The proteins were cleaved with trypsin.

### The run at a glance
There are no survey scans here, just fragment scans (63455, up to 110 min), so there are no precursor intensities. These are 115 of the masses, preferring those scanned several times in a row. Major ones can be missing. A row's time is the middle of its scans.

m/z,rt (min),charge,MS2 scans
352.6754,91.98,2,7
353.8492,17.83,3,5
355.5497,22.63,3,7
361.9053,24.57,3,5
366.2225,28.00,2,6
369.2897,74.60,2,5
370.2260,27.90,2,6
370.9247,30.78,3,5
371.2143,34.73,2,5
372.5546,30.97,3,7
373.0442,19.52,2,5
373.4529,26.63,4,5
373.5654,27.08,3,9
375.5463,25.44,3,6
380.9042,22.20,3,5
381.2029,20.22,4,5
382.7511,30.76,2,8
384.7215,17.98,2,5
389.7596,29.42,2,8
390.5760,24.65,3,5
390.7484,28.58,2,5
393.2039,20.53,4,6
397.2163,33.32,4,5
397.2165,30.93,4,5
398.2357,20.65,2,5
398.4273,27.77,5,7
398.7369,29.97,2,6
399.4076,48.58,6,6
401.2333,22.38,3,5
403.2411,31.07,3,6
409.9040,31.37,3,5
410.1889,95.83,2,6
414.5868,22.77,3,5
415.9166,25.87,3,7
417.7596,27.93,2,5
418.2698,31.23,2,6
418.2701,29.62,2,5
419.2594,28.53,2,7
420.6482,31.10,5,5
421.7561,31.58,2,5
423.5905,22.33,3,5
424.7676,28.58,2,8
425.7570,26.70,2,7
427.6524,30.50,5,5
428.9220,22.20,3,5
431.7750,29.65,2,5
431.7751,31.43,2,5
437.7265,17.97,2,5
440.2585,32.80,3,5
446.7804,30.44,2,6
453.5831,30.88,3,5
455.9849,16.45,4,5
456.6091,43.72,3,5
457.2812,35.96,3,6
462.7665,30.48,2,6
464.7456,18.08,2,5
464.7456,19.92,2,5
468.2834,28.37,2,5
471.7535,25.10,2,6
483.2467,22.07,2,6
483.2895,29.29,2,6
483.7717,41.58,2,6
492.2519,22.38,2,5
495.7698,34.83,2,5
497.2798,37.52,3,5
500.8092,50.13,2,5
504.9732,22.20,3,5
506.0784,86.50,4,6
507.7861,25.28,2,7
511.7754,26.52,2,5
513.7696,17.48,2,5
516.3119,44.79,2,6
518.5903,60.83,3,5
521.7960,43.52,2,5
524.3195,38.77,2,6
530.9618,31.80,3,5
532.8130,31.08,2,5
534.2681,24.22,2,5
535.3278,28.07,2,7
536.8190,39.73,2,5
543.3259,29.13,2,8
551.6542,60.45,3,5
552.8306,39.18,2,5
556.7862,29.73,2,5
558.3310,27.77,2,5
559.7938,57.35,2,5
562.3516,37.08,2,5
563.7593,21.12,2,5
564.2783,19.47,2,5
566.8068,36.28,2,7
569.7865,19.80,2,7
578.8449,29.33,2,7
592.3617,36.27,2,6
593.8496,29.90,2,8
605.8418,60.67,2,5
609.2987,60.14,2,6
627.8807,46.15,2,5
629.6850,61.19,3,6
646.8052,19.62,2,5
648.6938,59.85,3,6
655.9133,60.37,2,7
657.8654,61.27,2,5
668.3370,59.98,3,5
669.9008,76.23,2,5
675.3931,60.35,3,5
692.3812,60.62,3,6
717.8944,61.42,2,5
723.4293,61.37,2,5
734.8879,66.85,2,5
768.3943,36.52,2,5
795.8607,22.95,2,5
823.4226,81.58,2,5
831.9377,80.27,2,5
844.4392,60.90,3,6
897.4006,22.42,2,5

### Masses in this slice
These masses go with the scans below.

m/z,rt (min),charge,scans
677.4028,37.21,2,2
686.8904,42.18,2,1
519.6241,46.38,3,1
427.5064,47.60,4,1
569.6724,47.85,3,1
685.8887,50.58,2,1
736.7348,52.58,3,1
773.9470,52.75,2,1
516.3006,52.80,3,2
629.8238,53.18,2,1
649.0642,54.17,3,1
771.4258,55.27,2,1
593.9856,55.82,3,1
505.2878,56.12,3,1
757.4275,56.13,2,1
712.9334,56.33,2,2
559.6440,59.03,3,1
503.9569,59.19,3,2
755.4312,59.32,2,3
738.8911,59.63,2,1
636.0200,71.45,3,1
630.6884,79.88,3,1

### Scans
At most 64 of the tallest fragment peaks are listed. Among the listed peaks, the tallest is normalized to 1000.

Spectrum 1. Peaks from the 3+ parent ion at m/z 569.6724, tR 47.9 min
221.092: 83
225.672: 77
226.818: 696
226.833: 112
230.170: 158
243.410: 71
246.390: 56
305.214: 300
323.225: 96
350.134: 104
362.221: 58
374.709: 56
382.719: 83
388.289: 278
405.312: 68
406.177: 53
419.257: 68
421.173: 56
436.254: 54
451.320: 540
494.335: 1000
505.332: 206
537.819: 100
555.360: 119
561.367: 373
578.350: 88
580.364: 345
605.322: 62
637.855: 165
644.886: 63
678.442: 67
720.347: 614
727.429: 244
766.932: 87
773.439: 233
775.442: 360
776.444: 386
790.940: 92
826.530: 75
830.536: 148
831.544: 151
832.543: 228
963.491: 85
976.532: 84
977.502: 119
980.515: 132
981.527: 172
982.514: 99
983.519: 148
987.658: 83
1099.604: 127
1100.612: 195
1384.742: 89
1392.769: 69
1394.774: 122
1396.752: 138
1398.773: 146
Possible sequences: {"[TMTpro]-NGEDPVAIRK[TMTpro]": "95%"}
Interpreted peaks: {"y1": 451.320, "y6": 987.658, "y6^2": 494.335, "y9^2": 644.886, "b1": 419.257, "b3": 605.322, "b4": 720.347, "whole tag": 305.214}

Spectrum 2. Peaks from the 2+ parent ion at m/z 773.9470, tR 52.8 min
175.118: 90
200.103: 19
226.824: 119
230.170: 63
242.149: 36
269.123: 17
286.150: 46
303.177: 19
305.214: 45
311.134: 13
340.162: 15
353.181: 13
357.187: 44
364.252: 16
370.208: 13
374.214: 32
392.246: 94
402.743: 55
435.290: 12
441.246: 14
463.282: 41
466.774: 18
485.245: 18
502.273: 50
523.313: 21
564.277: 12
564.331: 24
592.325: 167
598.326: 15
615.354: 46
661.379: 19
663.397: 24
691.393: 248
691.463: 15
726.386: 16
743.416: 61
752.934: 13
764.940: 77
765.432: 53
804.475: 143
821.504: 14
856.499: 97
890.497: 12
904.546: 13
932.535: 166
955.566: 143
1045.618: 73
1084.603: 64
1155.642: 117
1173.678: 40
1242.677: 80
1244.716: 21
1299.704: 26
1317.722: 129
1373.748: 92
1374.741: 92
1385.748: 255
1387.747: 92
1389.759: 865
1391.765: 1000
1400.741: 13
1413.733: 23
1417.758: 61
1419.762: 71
Possible sequences: {"[TMTpro]-SAEVIQIQAQR": "99%"}
Interpreted peaks: {"y1": 175.118, "y2": 303.177, "y3": 374.214, "y4": 502.273, "y5": 615.354, "y6": 743.416, "y7": 856.499, "y8": 955.566, "y9": 1084.603, "y10": 1155.642, "b1": 392.246, "b2": 463.282, "b3": 592.325, "b4": 691.393, "b5": 804.475, "b6": 932.535, "b7": 1045.618, "b8": 1173.678, "b9": 1244.716, "y2-NH3": 286.150, "y3-NH3": 357.187, "y4-NH3": 485.245, "y5-NH3": 598.326, "y6-NH3": 726.386, "a1": 364.252, "a2": 435.290, "a3": 564.331, "a4": 663.397, "a6": 904.546, "p-H2O^2": 764.940, "p-NH3^2": 765.432, "internal QIQ": 370.208, "internal QIQA": 441.246, "whole tag": 305.214}

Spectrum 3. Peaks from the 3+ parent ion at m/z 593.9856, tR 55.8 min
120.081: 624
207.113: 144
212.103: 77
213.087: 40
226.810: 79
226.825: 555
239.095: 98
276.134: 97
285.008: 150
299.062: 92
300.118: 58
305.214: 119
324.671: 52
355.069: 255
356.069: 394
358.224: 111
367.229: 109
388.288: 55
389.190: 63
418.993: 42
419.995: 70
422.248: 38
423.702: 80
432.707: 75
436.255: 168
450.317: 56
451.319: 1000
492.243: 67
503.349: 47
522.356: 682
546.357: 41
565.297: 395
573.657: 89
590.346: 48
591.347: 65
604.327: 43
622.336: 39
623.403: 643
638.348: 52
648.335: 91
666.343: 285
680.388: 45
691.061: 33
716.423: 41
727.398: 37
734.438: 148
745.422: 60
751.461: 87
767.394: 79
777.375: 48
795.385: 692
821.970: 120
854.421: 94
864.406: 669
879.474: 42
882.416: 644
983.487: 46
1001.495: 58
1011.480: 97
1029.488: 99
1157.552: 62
Possible sequences: {"[TMTpro]-METESFQTAK[TMTpro]": "99%"}
Interpreted peaks: {"y1": 451.319, "y2": 522.356, "y3": 623.403, "y4": 751.461, "b1": 436.255, "b2": 565.297, "b3": 666.343, "b4": 795.385, "b5": 882.416, "b6": 1029.488, "b7": 1157.552, "y4-NH3": 734.438, "y4-H2O^2": 367.229, "b3-H2O": 648.335, "b4-H2O": 777.375, "b5-H2O": 864.406, "b6-H2O": 1011.480, "a3": 638.348, "a4": 767.394, "a5": 854.421, "a6": 1001.495, "internal FQ": 276.134, "immonium F": 120.081, "whole tag": 305.214}

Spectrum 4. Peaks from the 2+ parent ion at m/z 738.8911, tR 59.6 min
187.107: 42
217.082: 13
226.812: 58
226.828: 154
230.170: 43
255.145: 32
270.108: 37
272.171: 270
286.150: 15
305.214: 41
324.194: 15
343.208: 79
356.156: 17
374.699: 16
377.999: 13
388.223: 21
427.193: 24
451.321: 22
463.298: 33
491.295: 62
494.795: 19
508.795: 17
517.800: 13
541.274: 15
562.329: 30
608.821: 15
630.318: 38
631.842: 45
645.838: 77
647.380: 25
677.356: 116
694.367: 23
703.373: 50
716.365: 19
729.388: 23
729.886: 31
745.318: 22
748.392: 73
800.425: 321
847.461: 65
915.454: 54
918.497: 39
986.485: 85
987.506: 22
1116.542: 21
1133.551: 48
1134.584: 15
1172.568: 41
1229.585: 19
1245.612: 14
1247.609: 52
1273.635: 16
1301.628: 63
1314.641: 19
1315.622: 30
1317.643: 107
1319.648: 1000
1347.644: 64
Possible sequences: {"[TMTpro]-WADAVASERPA": "99%"}
Interpreted peaks: {"y2": 187.107, "y3": 343.208, "y6": 630.318, "y7": 729.388, "y8": 800.425, "y9": 915.454, "y10": 986.485, "b1": 491.295, "b2": 562.329, "b3": 677.356, "b4": 748.392, "b5": 847.461, "b6": 918.497, "b9^2": 645.838, "b10^2": 694.367, "y5-H2O": 541.274, "b9-NH3": 1273.635, "a1": 463.298, "p-H2O^2": 729.886, "whole tag": 305.214}

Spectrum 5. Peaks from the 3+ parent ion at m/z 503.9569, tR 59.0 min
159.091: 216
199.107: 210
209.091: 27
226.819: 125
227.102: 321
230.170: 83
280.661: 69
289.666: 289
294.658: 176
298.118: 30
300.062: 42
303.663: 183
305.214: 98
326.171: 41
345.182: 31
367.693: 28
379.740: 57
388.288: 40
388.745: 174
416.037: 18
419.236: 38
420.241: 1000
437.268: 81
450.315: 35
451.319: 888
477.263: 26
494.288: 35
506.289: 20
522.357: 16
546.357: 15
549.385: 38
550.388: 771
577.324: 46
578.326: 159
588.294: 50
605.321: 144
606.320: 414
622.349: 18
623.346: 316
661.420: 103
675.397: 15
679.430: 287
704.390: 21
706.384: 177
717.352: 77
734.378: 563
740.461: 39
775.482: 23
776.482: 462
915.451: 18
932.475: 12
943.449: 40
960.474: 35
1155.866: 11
Possible sequences: {"[TMTpro]-DWQPEVK[TMTpro]": "99%"}
Interpreted peaks: {"y1": 451.319, "y2": 550.388, "y3": 679.430, "y4": 776.482, "y4^2": 388.745, "b1": 420.241, "b2": 606.320, "b3": 734.378, "b5": 960.474, "y3-H2O": 661.420, "y4-H2O^2": 379.740, "b3-NH3": 717.352, "b5-NH3": 943.449, "a2": 578.326, "a3": 706.384, "a5": 932.475, "internal PE-CO": 199.107, "internal PE-H2O": 209.091, "internal PE": 227.102, "internal PEV": 326.171, "immonium W": 159.091, "whole tag": 305.214}

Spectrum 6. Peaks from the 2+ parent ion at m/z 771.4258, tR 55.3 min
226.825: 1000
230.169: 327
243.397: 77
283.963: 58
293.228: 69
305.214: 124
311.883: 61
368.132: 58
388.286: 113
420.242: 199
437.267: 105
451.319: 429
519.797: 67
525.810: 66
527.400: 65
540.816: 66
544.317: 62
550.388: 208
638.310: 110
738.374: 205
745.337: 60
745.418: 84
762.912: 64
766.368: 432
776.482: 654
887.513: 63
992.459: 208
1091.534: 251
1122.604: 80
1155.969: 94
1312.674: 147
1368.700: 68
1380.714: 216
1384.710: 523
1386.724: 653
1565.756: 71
Against scan 5, this peptide measures about 31.99 Da heavier. The peaks in common include that scan's b1, y1, y2 and y4. Moved by the same mass: that scan's b2 to 638.310, b3 to 766.368, b5 to 992.459.
Possible sequences: {"[TMTpro]-DW[Dioxidation]QPEVK[TMTpro]": "90%"}
Interpreted peaks: {"y1": 451.319, "y2": 550.388, "y4": 776.482, "y6": 1122.604, "b1": 420.242, "b2": 638.310, "b3": 766.368, "b5": 992.459, "b6": 1091.534, "y5-NH3": 887.513, "a3": 738.374, "p-NH3^2": 762.912, "whole tag": 305.214}

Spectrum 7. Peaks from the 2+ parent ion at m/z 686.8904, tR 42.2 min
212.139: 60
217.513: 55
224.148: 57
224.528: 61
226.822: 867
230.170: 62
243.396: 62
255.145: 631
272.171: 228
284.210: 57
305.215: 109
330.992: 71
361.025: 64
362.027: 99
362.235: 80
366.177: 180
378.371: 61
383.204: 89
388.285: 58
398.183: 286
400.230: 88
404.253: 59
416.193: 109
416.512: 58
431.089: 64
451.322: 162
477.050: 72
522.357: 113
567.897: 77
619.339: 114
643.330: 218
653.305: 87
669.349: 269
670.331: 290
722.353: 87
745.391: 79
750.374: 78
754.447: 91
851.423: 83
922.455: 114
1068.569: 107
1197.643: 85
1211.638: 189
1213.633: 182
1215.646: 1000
Possible sequences: {"[TMTpro]-GAGEMTAK[TMTpro]": "75%"}
Interpreted peaks: {"y1": 451.322, "y2": 522.357, "y4": 754.447, "b1": 362.235, "b4": 619.339, "b5": 750.374, "b6": 851.423, "b7": 922.455, "whole tag": 305.215}

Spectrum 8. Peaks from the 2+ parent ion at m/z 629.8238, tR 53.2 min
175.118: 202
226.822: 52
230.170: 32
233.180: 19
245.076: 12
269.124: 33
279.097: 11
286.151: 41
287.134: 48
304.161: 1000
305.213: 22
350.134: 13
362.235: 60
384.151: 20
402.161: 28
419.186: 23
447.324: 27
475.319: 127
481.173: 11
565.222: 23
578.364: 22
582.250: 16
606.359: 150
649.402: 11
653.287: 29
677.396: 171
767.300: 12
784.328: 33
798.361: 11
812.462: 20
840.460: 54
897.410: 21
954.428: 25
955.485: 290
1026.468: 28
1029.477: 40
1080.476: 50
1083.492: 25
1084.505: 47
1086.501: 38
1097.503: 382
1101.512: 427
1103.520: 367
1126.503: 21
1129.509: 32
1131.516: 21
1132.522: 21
Possible sequences: {"[TMTpro]-GLMAYDER": "99%"}
Interpreted peaks: {"y1": 175.118, "y2": 304.161, "y3": 419.186, "y4": 582.250, "y5": 653.287, "y6": 784.328, "y7": 897.410, "b1": 362.235, "b2": 475.319, "b3": 606.359, "b4": 677.396, "b5": 840.460, "b6": 955.485, "y2-H2O": 286.151, "y2-NH3": 287.134, "y3-NH3": 402.161, "y4-NH3": 565.222, "y6-NH3": 767.300, "y6-NH3^2": 384.151, "a2": 447.324, "a3": 578.364, "a4": 649.402, "a5": 812.462, "internal DE": 245.076, "internal YD": 279.097, "internal AYD": 350.134, "internal MAYD": 481.173, "whole tag": 305.213}

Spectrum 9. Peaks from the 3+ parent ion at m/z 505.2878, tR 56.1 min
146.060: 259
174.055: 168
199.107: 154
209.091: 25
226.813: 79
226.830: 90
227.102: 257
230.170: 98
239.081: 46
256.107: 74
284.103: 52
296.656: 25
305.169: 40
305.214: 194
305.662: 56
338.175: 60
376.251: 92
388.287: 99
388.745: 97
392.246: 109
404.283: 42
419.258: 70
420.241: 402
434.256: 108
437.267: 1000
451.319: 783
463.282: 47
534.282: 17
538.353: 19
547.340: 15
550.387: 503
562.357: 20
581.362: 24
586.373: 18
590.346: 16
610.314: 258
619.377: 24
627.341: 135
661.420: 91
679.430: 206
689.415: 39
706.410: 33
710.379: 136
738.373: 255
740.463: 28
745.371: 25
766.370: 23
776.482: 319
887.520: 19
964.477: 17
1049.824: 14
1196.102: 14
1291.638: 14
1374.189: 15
Relative to scan 5, this peptide measures about 3.99 Da heavier. The peaks in common include that scan's b1, y1, y2, y3, y4 and y4^2. Moved by the same mass: scan 5's b2 to 610.314, b3 to 738.373, b5 to 964.477.
Possible sequences: {"[TMTpro]-DW[Trp->Kynurenin]QPEVK[TMTpro]": "90%"}
Interpreted peaks: {"y1": 451.319, "y2": 550.387, "y3": 679.430, "y4": 776.482, "y4^2": 388.745, "b1": 420.241, "b2": 610.314, "b3": 738.373, "b5": 964.477, "y3-H2O": 661.420, "y5-NH3": 887.520, "a1": 392.246, "a3": 710.379, "internal PE-CO": 199.107, "internal PE-H2O": 209.091, "internal PE": 227.102, "whole tag": 305.214}

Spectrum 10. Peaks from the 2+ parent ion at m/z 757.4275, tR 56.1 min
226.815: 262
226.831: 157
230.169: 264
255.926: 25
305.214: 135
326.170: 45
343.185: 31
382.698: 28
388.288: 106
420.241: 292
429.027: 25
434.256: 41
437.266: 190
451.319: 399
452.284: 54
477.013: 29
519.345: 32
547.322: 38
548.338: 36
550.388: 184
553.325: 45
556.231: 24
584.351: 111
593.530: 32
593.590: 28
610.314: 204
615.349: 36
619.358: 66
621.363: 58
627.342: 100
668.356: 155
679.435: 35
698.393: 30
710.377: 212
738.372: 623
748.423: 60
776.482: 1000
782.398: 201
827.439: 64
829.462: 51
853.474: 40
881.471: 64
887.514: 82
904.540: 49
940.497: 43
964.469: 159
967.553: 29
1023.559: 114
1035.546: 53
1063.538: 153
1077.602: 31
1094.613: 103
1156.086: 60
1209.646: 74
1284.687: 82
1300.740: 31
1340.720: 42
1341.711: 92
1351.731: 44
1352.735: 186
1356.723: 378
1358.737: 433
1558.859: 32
The same neutral mass as scan 9, in a different charge state and at about the same time. Recurring here: that scan's b1, b2, b3, b5, y1, y2, y3 and y4.
Possible sequences: {"[TMTpro]-DW[Trp->Kynurenin]QPEVK[TMTpro]": "90%"}
Interpreted peaks: {"y1": 451.319, "y2": 550.388, "y3": 679.435, "y4": 776.482, "y5": 904.540, "y6": 1094.613, "b1": 420.241, "b2": 610.314, "b3": 738.372, "b5": 964.469, "b6": 1063.538, "y5-NH3": 887.514, "a3": 710.377, "a6": 1035.546, "p-H2O^2": 748.423, "internal PEV": 326.170, "whole tag": 305.214}

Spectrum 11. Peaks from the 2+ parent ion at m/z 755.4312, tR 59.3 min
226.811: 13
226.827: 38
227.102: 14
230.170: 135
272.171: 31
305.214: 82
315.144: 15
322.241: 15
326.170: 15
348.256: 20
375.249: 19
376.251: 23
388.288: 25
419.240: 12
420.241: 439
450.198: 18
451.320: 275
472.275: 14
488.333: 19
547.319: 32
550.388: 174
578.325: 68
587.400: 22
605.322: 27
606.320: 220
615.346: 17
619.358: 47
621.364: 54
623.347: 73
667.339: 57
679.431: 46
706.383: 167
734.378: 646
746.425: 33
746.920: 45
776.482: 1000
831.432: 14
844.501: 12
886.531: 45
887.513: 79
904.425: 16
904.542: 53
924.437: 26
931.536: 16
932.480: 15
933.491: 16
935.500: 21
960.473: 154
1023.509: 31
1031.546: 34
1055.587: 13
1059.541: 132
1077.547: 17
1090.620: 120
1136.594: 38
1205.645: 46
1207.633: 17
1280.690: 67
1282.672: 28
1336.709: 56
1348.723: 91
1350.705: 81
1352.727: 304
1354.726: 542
Same neutral mass as scan 5, in a different charge state and at about the same time. Shared peaks include that scan's b1, b2, b3, b5, y1, y2, y3 and y4.
Possible sequences: {"[TMTpro]-DWQPEVK[TMTpro]": "99%"}
Interpreted peaks: {"y1": 451.320, "y2": 550.388, "y3": 679.431, "y4": 776.482, "y5": 904.542, "y6": 1090.620, "b1": 420.241, "b2": 606.320, "b3": 734.378, "b4": 831.432, "b5": 960.473, "b6": 1059.541, "y5-H2O": 886.531, "y5-NH3": 887.513, "a2": 578.325, "a3": 706.383, "a5": 932.480, "a6": 1031.546, "p-H2O^2": 746.425, "p-NH3^2": 746.920, "internal PE": 227.102, "internal WQ": 315.144, "internal PEV": 326.170, "whole tag": 305.214, "a5 M+1": 933.491}
Likely also present: [TMTpro]-ALVQESIYER/2 at m/z 756.42, with y5 667.339, y7 924.437, y8 1023.509, y9 1136.594

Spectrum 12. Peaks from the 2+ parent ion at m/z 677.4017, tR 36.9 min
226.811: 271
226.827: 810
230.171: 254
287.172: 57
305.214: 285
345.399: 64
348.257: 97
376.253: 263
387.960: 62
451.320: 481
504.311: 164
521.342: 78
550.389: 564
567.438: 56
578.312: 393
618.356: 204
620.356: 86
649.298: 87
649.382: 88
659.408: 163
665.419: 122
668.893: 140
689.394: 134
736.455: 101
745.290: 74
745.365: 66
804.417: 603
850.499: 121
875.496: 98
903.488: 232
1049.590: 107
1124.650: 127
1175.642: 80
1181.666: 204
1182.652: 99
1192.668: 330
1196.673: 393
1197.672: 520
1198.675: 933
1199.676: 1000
Possible sequences: {"[TMTpro]-AQNADVK[TMTpro]": "99%"}
Interpreted peaks: {"y1": 451.320, "y2": 550.389, "y3": 665.419, "y4": 736.455, "y5": 850.499, "b1": 376.253, "b2": 504.311, "b3": 618.356, "b4": 689.394, "b5": 804.417, "b6": 903.488, "a1": 348.257, "a6": 875.496, "p-NH3^2": 668.893, "whole tag": 305.214}

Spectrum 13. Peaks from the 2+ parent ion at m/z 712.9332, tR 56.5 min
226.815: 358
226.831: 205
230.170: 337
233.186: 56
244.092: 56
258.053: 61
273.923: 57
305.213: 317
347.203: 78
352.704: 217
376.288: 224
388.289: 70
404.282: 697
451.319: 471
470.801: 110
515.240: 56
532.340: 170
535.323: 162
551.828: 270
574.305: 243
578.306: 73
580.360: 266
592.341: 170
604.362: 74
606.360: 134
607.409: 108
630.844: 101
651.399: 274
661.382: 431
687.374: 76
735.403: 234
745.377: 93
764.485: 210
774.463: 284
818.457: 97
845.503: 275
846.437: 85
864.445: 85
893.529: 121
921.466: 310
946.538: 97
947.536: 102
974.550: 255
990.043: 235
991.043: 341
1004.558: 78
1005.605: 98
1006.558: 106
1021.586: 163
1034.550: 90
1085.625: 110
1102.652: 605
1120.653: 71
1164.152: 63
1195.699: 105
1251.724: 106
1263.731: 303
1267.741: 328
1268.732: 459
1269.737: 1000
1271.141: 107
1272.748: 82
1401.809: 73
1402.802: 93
Possible sequences: {"[TMTpro]-VQELAEK[TMTpro]": "99%"}
Interpreted peaks: {"y1": 451.319, "y2": 580.360, "y3": 651.399, "y4": 764.485, "y5": 893.529, "y6": 1021.586, "b1": 404.282, "b2": 532.340, "b3": 661.382, "b4": 774.463, "b5": 845.503, "b6": 974.550, "y6-NH3": 1004.558, "a1": 376.288, "whole tag": 305.213}

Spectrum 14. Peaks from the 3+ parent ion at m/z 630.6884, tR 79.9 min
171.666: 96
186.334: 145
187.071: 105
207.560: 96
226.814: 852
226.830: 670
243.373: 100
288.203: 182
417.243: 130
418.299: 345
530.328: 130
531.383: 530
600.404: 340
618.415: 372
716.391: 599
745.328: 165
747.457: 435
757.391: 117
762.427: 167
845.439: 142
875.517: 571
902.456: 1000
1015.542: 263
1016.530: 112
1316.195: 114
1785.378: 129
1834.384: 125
Possible sequences: {"[TMTpro]-LLSEQLGEGEIELR": "99%"}
Interpreted peaks: {"y2": 288.203, "y3": 417.243, "y4": 530.328, "y6": 716.391, "y7": 845.439, "y8": 902.456, "y9": 1015.542, "b1": 418.299, "b2": 531.383, "b3": 618.415, "b4": 747.457, "b5": 875.517, "b3-H2O": 600.404, "internal GE": 187.071}

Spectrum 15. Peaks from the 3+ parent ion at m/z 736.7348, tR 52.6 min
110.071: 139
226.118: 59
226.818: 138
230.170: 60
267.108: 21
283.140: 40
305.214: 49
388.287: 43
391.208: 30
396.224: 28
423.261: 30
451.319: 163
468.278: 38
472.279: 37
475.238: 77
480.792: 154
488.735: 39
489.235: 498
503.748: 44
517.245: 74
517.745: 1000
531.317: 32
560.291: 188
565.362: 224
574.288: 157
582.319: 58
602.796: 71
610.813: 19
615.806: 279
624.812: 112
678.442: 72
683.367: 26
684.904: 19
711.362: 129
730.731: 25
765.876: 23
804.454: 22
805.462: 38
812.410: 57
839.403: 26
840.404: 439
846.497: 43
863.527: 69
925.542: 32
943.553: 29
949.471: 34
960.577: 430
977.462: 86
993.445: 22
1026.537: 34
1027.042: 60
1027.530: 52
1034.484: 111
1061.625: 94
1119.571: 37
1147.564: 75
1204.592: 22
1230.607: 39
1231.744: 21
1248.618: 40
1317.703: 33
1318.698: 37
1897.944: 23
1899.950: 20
Possible sequences: {"[TMTpro]-YNEEHGITPQGLNK[TMTpro]": "99%"}
Interpreted peaks: {"y1": 451.319, "y2": 565.362, "y3": 678.442, "y5": 863.527, "y6": 960.577, "y6^2": 480.792, "y7": 1061.625, "y7^2": 531.317, "y10^2": 684.904, "b1": 468.278, "b2": 582.319, "b3": 711.362, "b4": 840.404, "b5": 977.462, "b5^2": 489.235, "b6": 1034.484, "b6^2": 517.745, "b7": 1147.564, "b7^2": 574.288, "b8": 1248.618, "b8^2": 624.812, "b11^2": 765.876, "y5-NH3": 846.497, "y6-NH3": 943.553, "y6-NH3^2": 472.279, "b8-H2O": 1230.607, "b8-H2O^2": 615.806, "a3": 683.367, "a4": 812.410, "a5": 949.471, "a7": 1119.571, "p-H2O^3": 730.731, "internal PQ": 226.118, "internal EH": 267.108, "internal PQG": 283.140, "internal PQGL": 396.224, "immonium H": 110.071, "whole tag": 305.214}

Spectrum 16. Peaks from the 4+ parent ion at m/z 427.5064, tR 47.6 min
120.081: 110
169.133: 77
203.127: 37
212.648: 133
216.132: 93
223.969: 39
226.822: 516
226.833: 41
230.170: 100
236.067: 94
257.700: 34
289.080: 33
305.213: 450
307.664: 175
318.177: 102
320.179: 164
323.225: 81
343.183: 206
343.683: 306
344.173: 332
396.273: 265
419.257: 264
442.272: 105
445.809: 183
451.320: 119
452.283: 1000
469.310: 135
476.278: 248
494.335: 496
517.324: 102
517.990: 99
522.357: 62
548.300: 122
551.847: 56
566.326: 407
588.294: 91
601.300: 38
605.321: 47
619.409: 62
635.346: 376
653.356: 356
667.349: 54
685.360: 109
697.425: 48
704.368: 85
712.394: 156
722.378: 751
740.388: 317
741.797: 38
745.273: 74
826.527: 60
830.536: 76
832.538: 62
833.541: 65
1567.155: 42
The same neutral mass as scan 1, at another charge and at about the same time. Recurring here: scan 1's b1, b3, y1 and y6^2.
Possible sequences: {"[TMTpro]-NGEDPVAIRK[TMTpro]": "99%"}
Interpreted peaks: {"y1": 451.320, "y4^2": 396.273, "y5^2": 445.809, "y6^2": 494.335, "y7^2": 551.847, "b1": 419.257, "b2": 476.278, "b3": 605.321, "b3-NH3": 588.294, "whole tag": 305.213}

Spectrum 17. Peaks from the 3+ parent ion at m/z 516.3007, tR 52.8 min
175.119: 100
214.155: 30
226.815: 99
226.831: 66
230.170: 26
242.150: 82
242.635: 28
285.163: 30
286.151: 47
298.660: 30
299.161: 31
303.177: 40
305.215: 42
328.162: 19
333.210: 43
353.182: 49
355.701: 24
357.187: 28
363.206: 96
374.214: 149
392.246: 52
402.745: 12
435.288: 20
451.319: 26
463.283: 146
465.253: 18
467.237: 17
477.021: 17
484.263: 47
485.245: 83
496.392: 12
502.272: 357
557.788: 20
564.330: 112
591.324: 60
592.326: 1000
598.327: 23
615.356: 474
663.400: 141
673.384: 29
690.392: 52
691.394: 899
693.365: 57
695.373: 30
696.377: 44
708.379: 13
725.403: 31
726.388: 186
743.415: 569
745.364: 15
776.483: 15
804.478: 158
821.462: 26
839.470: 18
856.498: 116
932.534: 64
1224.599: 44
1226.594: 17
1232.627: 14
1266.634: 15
Same neutral mass as scan 2, in a different charge state and at about the same time. Shared peaks include scan 2's b6, y1, y2, y3, y4, y5, y6 and y7.
Possible sequences: {"[TMTpro]-SAEVIQIQAQR": "99%"}
Interpreted peaks: {"y1": 175.119, "y2": 303.177, "y3": 374.214, "y4": 502.272, "y5": 615.356, "y6": 743.415, "y7": 856.498, "b1": 392.246, "b2": 463.283, "b3": 592.326, "b4": 691.394, "b5": 804.478, "b6": 932.534, "y2-NH3": 286.151, "y3-NH3": 357.187, "y4-H2O": 484.263, "y4-NH3": 485.245, "y5-NH3": 598.327, "y6-NH3": 726.388, "y7-NH3": 839.470, "b4-H2O": 673.384, "a2": 435.288, "a3": 564.330, "a4": 663.400, "a5": 776.483, "internal IQ-CO": 214.155, "internal IQ": 242.150, "internal QAQ": 328.162, "whole tag": 305.215}

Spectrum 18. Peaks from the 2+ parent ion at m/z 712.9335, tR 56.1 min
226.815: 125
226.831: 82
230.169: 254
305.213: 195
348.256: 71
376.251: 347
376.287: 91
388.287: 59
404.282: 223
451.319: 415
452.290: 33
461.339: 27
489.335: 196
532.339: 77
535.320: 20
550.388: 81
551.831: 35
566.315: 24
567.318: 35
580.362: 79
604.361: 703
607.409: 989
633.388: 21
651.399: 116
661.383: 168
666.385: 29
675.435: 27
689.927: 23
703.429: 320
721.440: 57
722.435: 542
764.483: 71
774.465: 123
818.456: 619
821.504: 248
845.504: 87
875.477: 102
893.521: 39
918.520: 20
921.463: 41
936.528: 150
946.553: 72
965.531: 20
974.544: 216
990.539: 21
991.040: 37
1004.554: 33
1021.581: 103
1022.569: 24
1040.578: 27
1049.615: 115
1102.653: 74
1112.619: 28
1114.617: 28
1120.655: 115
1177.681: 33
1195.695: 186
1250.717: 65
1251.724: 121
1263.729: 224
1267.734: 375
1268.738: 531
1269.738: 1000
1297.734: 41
Same precursor as scan 13 and at about the same time. The peaks in common include scan 13's b5, b6, y1, y2, y3, y4, y5 and y6.
Possible sequences: {"[TMTpro]-VQELAEK[TMTpro]": "99%"}
Interpreted peaks: {"y1": 451.319, "y2": 580.362, "y3": 651.399, "y4": 764.483, "y5": 893.521, "y6": 1021.581, "b1": 404.282, "b2": 532.339, "b3": 661.383, "b4": 774.465, "b5": 845.504, "b6": 974.544, "y6-NH3": 1004.554, "a1": 376.287, "a3": 633.388, "a6": 946.553, "whole tag": 305.213}

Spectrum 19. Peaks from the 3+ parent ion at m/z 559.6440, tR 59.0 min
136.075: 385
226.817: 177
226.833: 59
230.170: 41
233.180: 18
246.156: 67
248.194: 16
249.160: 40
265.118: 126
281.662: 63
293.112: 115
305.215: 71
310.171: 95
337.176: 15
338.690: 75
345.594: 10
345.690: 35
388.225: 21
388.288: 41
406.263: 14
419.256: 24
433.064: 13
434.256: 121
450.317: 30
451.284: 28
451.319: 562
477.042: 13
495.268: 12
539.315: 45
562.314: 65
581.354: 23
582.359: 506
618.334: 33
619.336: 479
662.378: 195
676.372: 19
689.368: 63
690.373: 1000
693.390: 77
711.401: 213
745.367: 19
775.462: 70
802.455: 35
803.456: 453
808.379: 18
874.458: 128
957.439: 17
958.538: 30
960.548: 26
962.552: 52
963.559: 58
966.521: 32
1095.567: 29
Possible sequences: {"[TMTpro]-EQGAIYEMK[TMTpro]": "99%"}
Interpreted peaks: {"y1": 451.319, "y2": 582.359, "y3": 711.401, "y4": 874.458, "b1": 434.256, "b2": 562.314, "b3": 619.336, "b4": 690.373, "b5": 803.456, "b6": 966.521, "b7": 1095.567, "y3-H2O": 693.390, "a1": 406.263, "a4": 662.378, "a5": 775.462, "internal YE-CO": 265.118, "internal YE": 293.112, "immonium Y": 136.075, "whole tag": 305.215}

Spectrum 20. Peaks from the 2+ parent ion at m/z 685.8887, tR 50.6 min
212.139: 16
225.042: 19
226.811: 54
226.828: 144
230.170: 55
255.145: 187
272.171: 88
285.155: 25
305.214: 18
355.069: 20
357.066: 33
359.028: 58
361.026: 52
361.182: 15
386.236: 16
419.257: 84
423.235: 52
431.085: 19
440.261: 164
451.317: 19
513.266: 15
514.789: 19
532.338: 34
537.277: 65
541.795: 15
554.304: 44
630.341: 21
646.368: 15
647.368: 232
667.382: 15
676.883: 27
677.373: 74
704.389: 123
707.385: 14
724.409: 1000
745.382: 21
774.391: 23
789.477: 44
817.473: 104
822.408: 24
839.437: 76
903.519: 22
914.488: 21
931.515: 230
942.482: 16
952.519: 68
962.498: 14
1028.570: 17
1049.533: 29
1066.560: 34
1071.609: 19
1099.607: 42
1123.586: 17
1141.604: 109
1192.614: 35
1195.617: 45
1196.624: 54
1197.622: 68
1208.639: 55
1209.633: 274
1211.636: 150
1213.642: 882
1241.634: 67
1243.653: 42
Possible sequences: {"[TMTpro]-NLDGINPAPR": "99%"}
Interpreted peaks: {"y2": 272.171, "y4": 440.261, "y5": 554.304, "y6": 667.382, "y7": 724.409, "y8": 839.437, "y9": 952.519, "b1": 419.257, "b2": 532.338, "b3": 647.368, "b4": 704.389, "b5": 817.473, "b6": 931.515, "b7": 1028.570, "b8": 1099.607, "y2-NH3": 255.145, "y4-NH3": 423.235, "y5-NH3": 537.277, "y7-NH3": 707.385, "y8-NH3": 822.408, "b3-NH3": 630.341, "b6-NH3": 914.488, "a5": 789.477, "a6": 903.519, "a8": 1071.609, "p-H2O^2": 676.883, "p-NH3^2": 677.373, "internal GIN": 285.155, "whole tag": 305.214}

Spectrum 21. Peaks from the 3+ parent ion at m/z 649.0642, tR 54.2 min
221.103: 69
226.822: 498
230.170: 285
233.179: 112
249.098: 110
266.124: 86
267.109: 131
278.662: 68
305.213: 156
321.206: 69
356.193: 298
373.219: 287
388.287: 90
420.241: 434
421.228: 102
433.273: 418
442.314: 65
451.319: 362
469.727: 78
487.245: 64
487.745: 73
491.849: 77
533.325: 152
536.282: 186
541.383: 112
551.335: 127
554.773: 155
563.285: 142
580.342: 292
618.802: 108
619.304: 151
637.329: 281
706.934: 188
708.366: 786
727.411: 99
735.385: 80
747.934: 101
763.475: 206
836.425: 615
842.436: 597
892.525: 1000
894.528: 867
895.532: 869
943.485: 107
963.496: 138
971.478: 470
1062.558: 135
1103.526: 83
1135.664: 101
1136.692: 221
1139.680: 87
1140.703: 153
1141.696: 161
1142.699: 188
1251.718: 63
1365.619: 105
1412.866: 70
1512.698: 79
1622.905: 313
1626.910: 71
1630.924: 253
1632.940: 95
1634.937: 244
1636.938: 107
Possible sequences: {"[TMTpro]-DLN[Deamidated]SEVVK[TMTpro]K[TMTpro]": "85%"}
Interpreted peaks: {"y1": 451.319, "y2^2": 442.314, "y3^2": 491.849, "y4^2": 541.383, "y7": 1412.866, "y7^2": 706.934, "y8^2": 763.475, "b1": 420.241, "b2": 533.325, "b4": 735.385, "b6": 963.496, "b7": 1062.558, "b8^2": 747.934, "whole tag": 305.213}

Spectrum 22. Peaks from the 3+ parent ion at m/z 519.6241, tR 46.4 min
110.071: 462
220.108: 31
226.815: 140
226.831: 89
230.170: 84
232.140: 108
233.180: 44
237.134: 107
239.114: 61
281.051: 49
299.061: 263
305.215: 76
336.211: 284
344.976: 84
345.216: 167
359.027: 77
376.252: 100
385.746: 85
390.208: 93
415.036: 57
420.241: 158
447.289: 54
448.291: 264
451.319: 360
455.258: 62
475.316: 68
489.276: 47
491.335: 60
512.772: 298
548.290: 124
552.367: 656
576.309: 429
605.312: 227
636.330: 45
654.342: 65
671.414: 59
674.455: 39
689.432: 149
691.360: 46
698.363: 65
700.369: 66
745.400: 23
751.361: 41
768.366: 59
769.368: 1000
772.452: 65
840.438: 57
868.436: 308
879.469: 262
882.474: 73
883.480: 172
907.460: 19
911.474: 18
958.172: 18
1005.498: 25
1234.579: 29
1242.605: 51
Possible sequences: {"[TMTpro]-DFSDVHTK[TMTpro]": "99%"}
Interpreted peaks: {"y1": 451.319, "y2": 552.367, "y3": 689.432, "y3^2": 345.216, "b1": 420.241, "b3": 654.342, "b4": 769.368, "b5": 868.436, "b6": 1005.498, "y3-H2O": 671.414, "y3-H2O^2": 336.211, "y4-H2O^2": 385.746, "b3-H2O": 636.330, "b4-H2O": 751.361, "a5": 840.438, "internal VH": 237.134, "internal HT": 239.114, "immonium H": 110.071, "whole tag": 305.215}

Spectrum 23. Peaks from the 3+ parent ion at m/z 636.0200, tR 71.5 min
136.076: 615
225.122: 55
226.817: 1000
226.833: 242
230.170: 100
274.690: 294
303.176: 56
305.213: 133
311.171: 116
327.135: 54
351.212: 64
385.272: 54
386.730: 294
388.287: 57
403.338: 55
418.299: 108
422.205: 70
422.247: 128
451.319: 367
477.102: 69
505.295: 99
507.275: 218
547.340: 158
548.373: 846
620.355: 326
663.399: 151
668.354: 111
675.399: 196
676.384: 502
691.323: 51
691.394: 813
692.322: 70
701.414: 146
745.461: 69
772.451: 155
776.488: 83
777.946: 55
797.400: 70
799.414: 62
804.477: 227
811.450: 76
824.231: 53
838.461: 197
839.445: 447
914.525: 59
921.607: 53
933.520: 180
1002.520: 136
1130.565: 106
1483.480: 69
Possible sequences: {"[TMTpro]-LEQ[Deamidated]YYQIDPK[TMTpro]": "98%"}
Interpreted peaks: {"y1": 451.319, "y2": 548.373, "y2^2": 274.690, "y3": 663.399, "y4": 776.488, "b1": 418.299, "b2": 547.340, "b3": 676.384, "b4": 839.445, "b5": 1002.520, "b6": 1130.565, "a4": 811.450, "immonium Y": 136.076, "whole tag": 305.213}

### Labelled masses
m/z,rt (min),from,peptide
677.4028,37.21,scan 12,[TMTpro]-AQNADVK[TMTpro]
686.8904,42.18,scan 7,[TMTpro]-GAGEMTAK[TMTpro] (uncertain)
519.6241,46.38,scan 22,[TMTpro]-DFSDVHTK[TMTpro]
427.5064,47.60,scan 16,[TMTpro]-NGEDPVAIRK[TMTpro]
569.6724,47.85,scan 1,[TMTpro]-NGEDPVAIRK[TMTpro]
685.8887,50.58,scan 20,[TMTpro]-NLDGINPAPR
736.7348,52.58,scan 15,[TMTpro]-YNEEHGITPQGLNK[TMTpro]
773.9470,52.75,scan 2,[TMTpro]-SAEVIQIQAQR
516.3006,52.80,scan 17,[TMTpro]-SAEVIQIQAQR
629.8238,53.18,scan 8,[TMTpro]-GLMAYDER
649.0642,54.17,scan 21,[TMTpro]-DLN[Deamidated]SEVVK[TMTpro]K[TMTpro]
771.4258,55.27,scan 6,[TMTpro]-DW[Dioxidation]QPEVK[TMTpro]
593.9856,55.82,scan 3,[TMTpro]-METESFQTAK[TMTpro]
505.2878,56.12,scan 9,[TMTpro]-DW[Trp->Kynurenin]QPEVK[TMTpro]
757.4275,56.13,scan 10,[TMTpro]-DW[Trp->Kynurenin]QPEVK[TMTpro]
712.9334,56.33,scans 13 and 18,[TMTpro]-VQELAEK[TMTpro]
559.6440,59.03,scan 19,[TMTpro]-EQGAIYEMK[TMTpro]
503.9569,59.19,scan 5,[TMTpro]-DWQPEVK[TMTpro]
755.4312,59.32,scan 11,[TMTpro]-DWQPEVK[TMTpro]
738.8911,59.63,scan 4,[TMTpro]-WADAVASERPA
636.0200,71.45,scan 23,[TMTpro]-LEQ[Deamidated]YYQIDPK[TMTpro]
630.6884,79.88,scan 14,[TMTpro]-LLSEQLGEGEIELR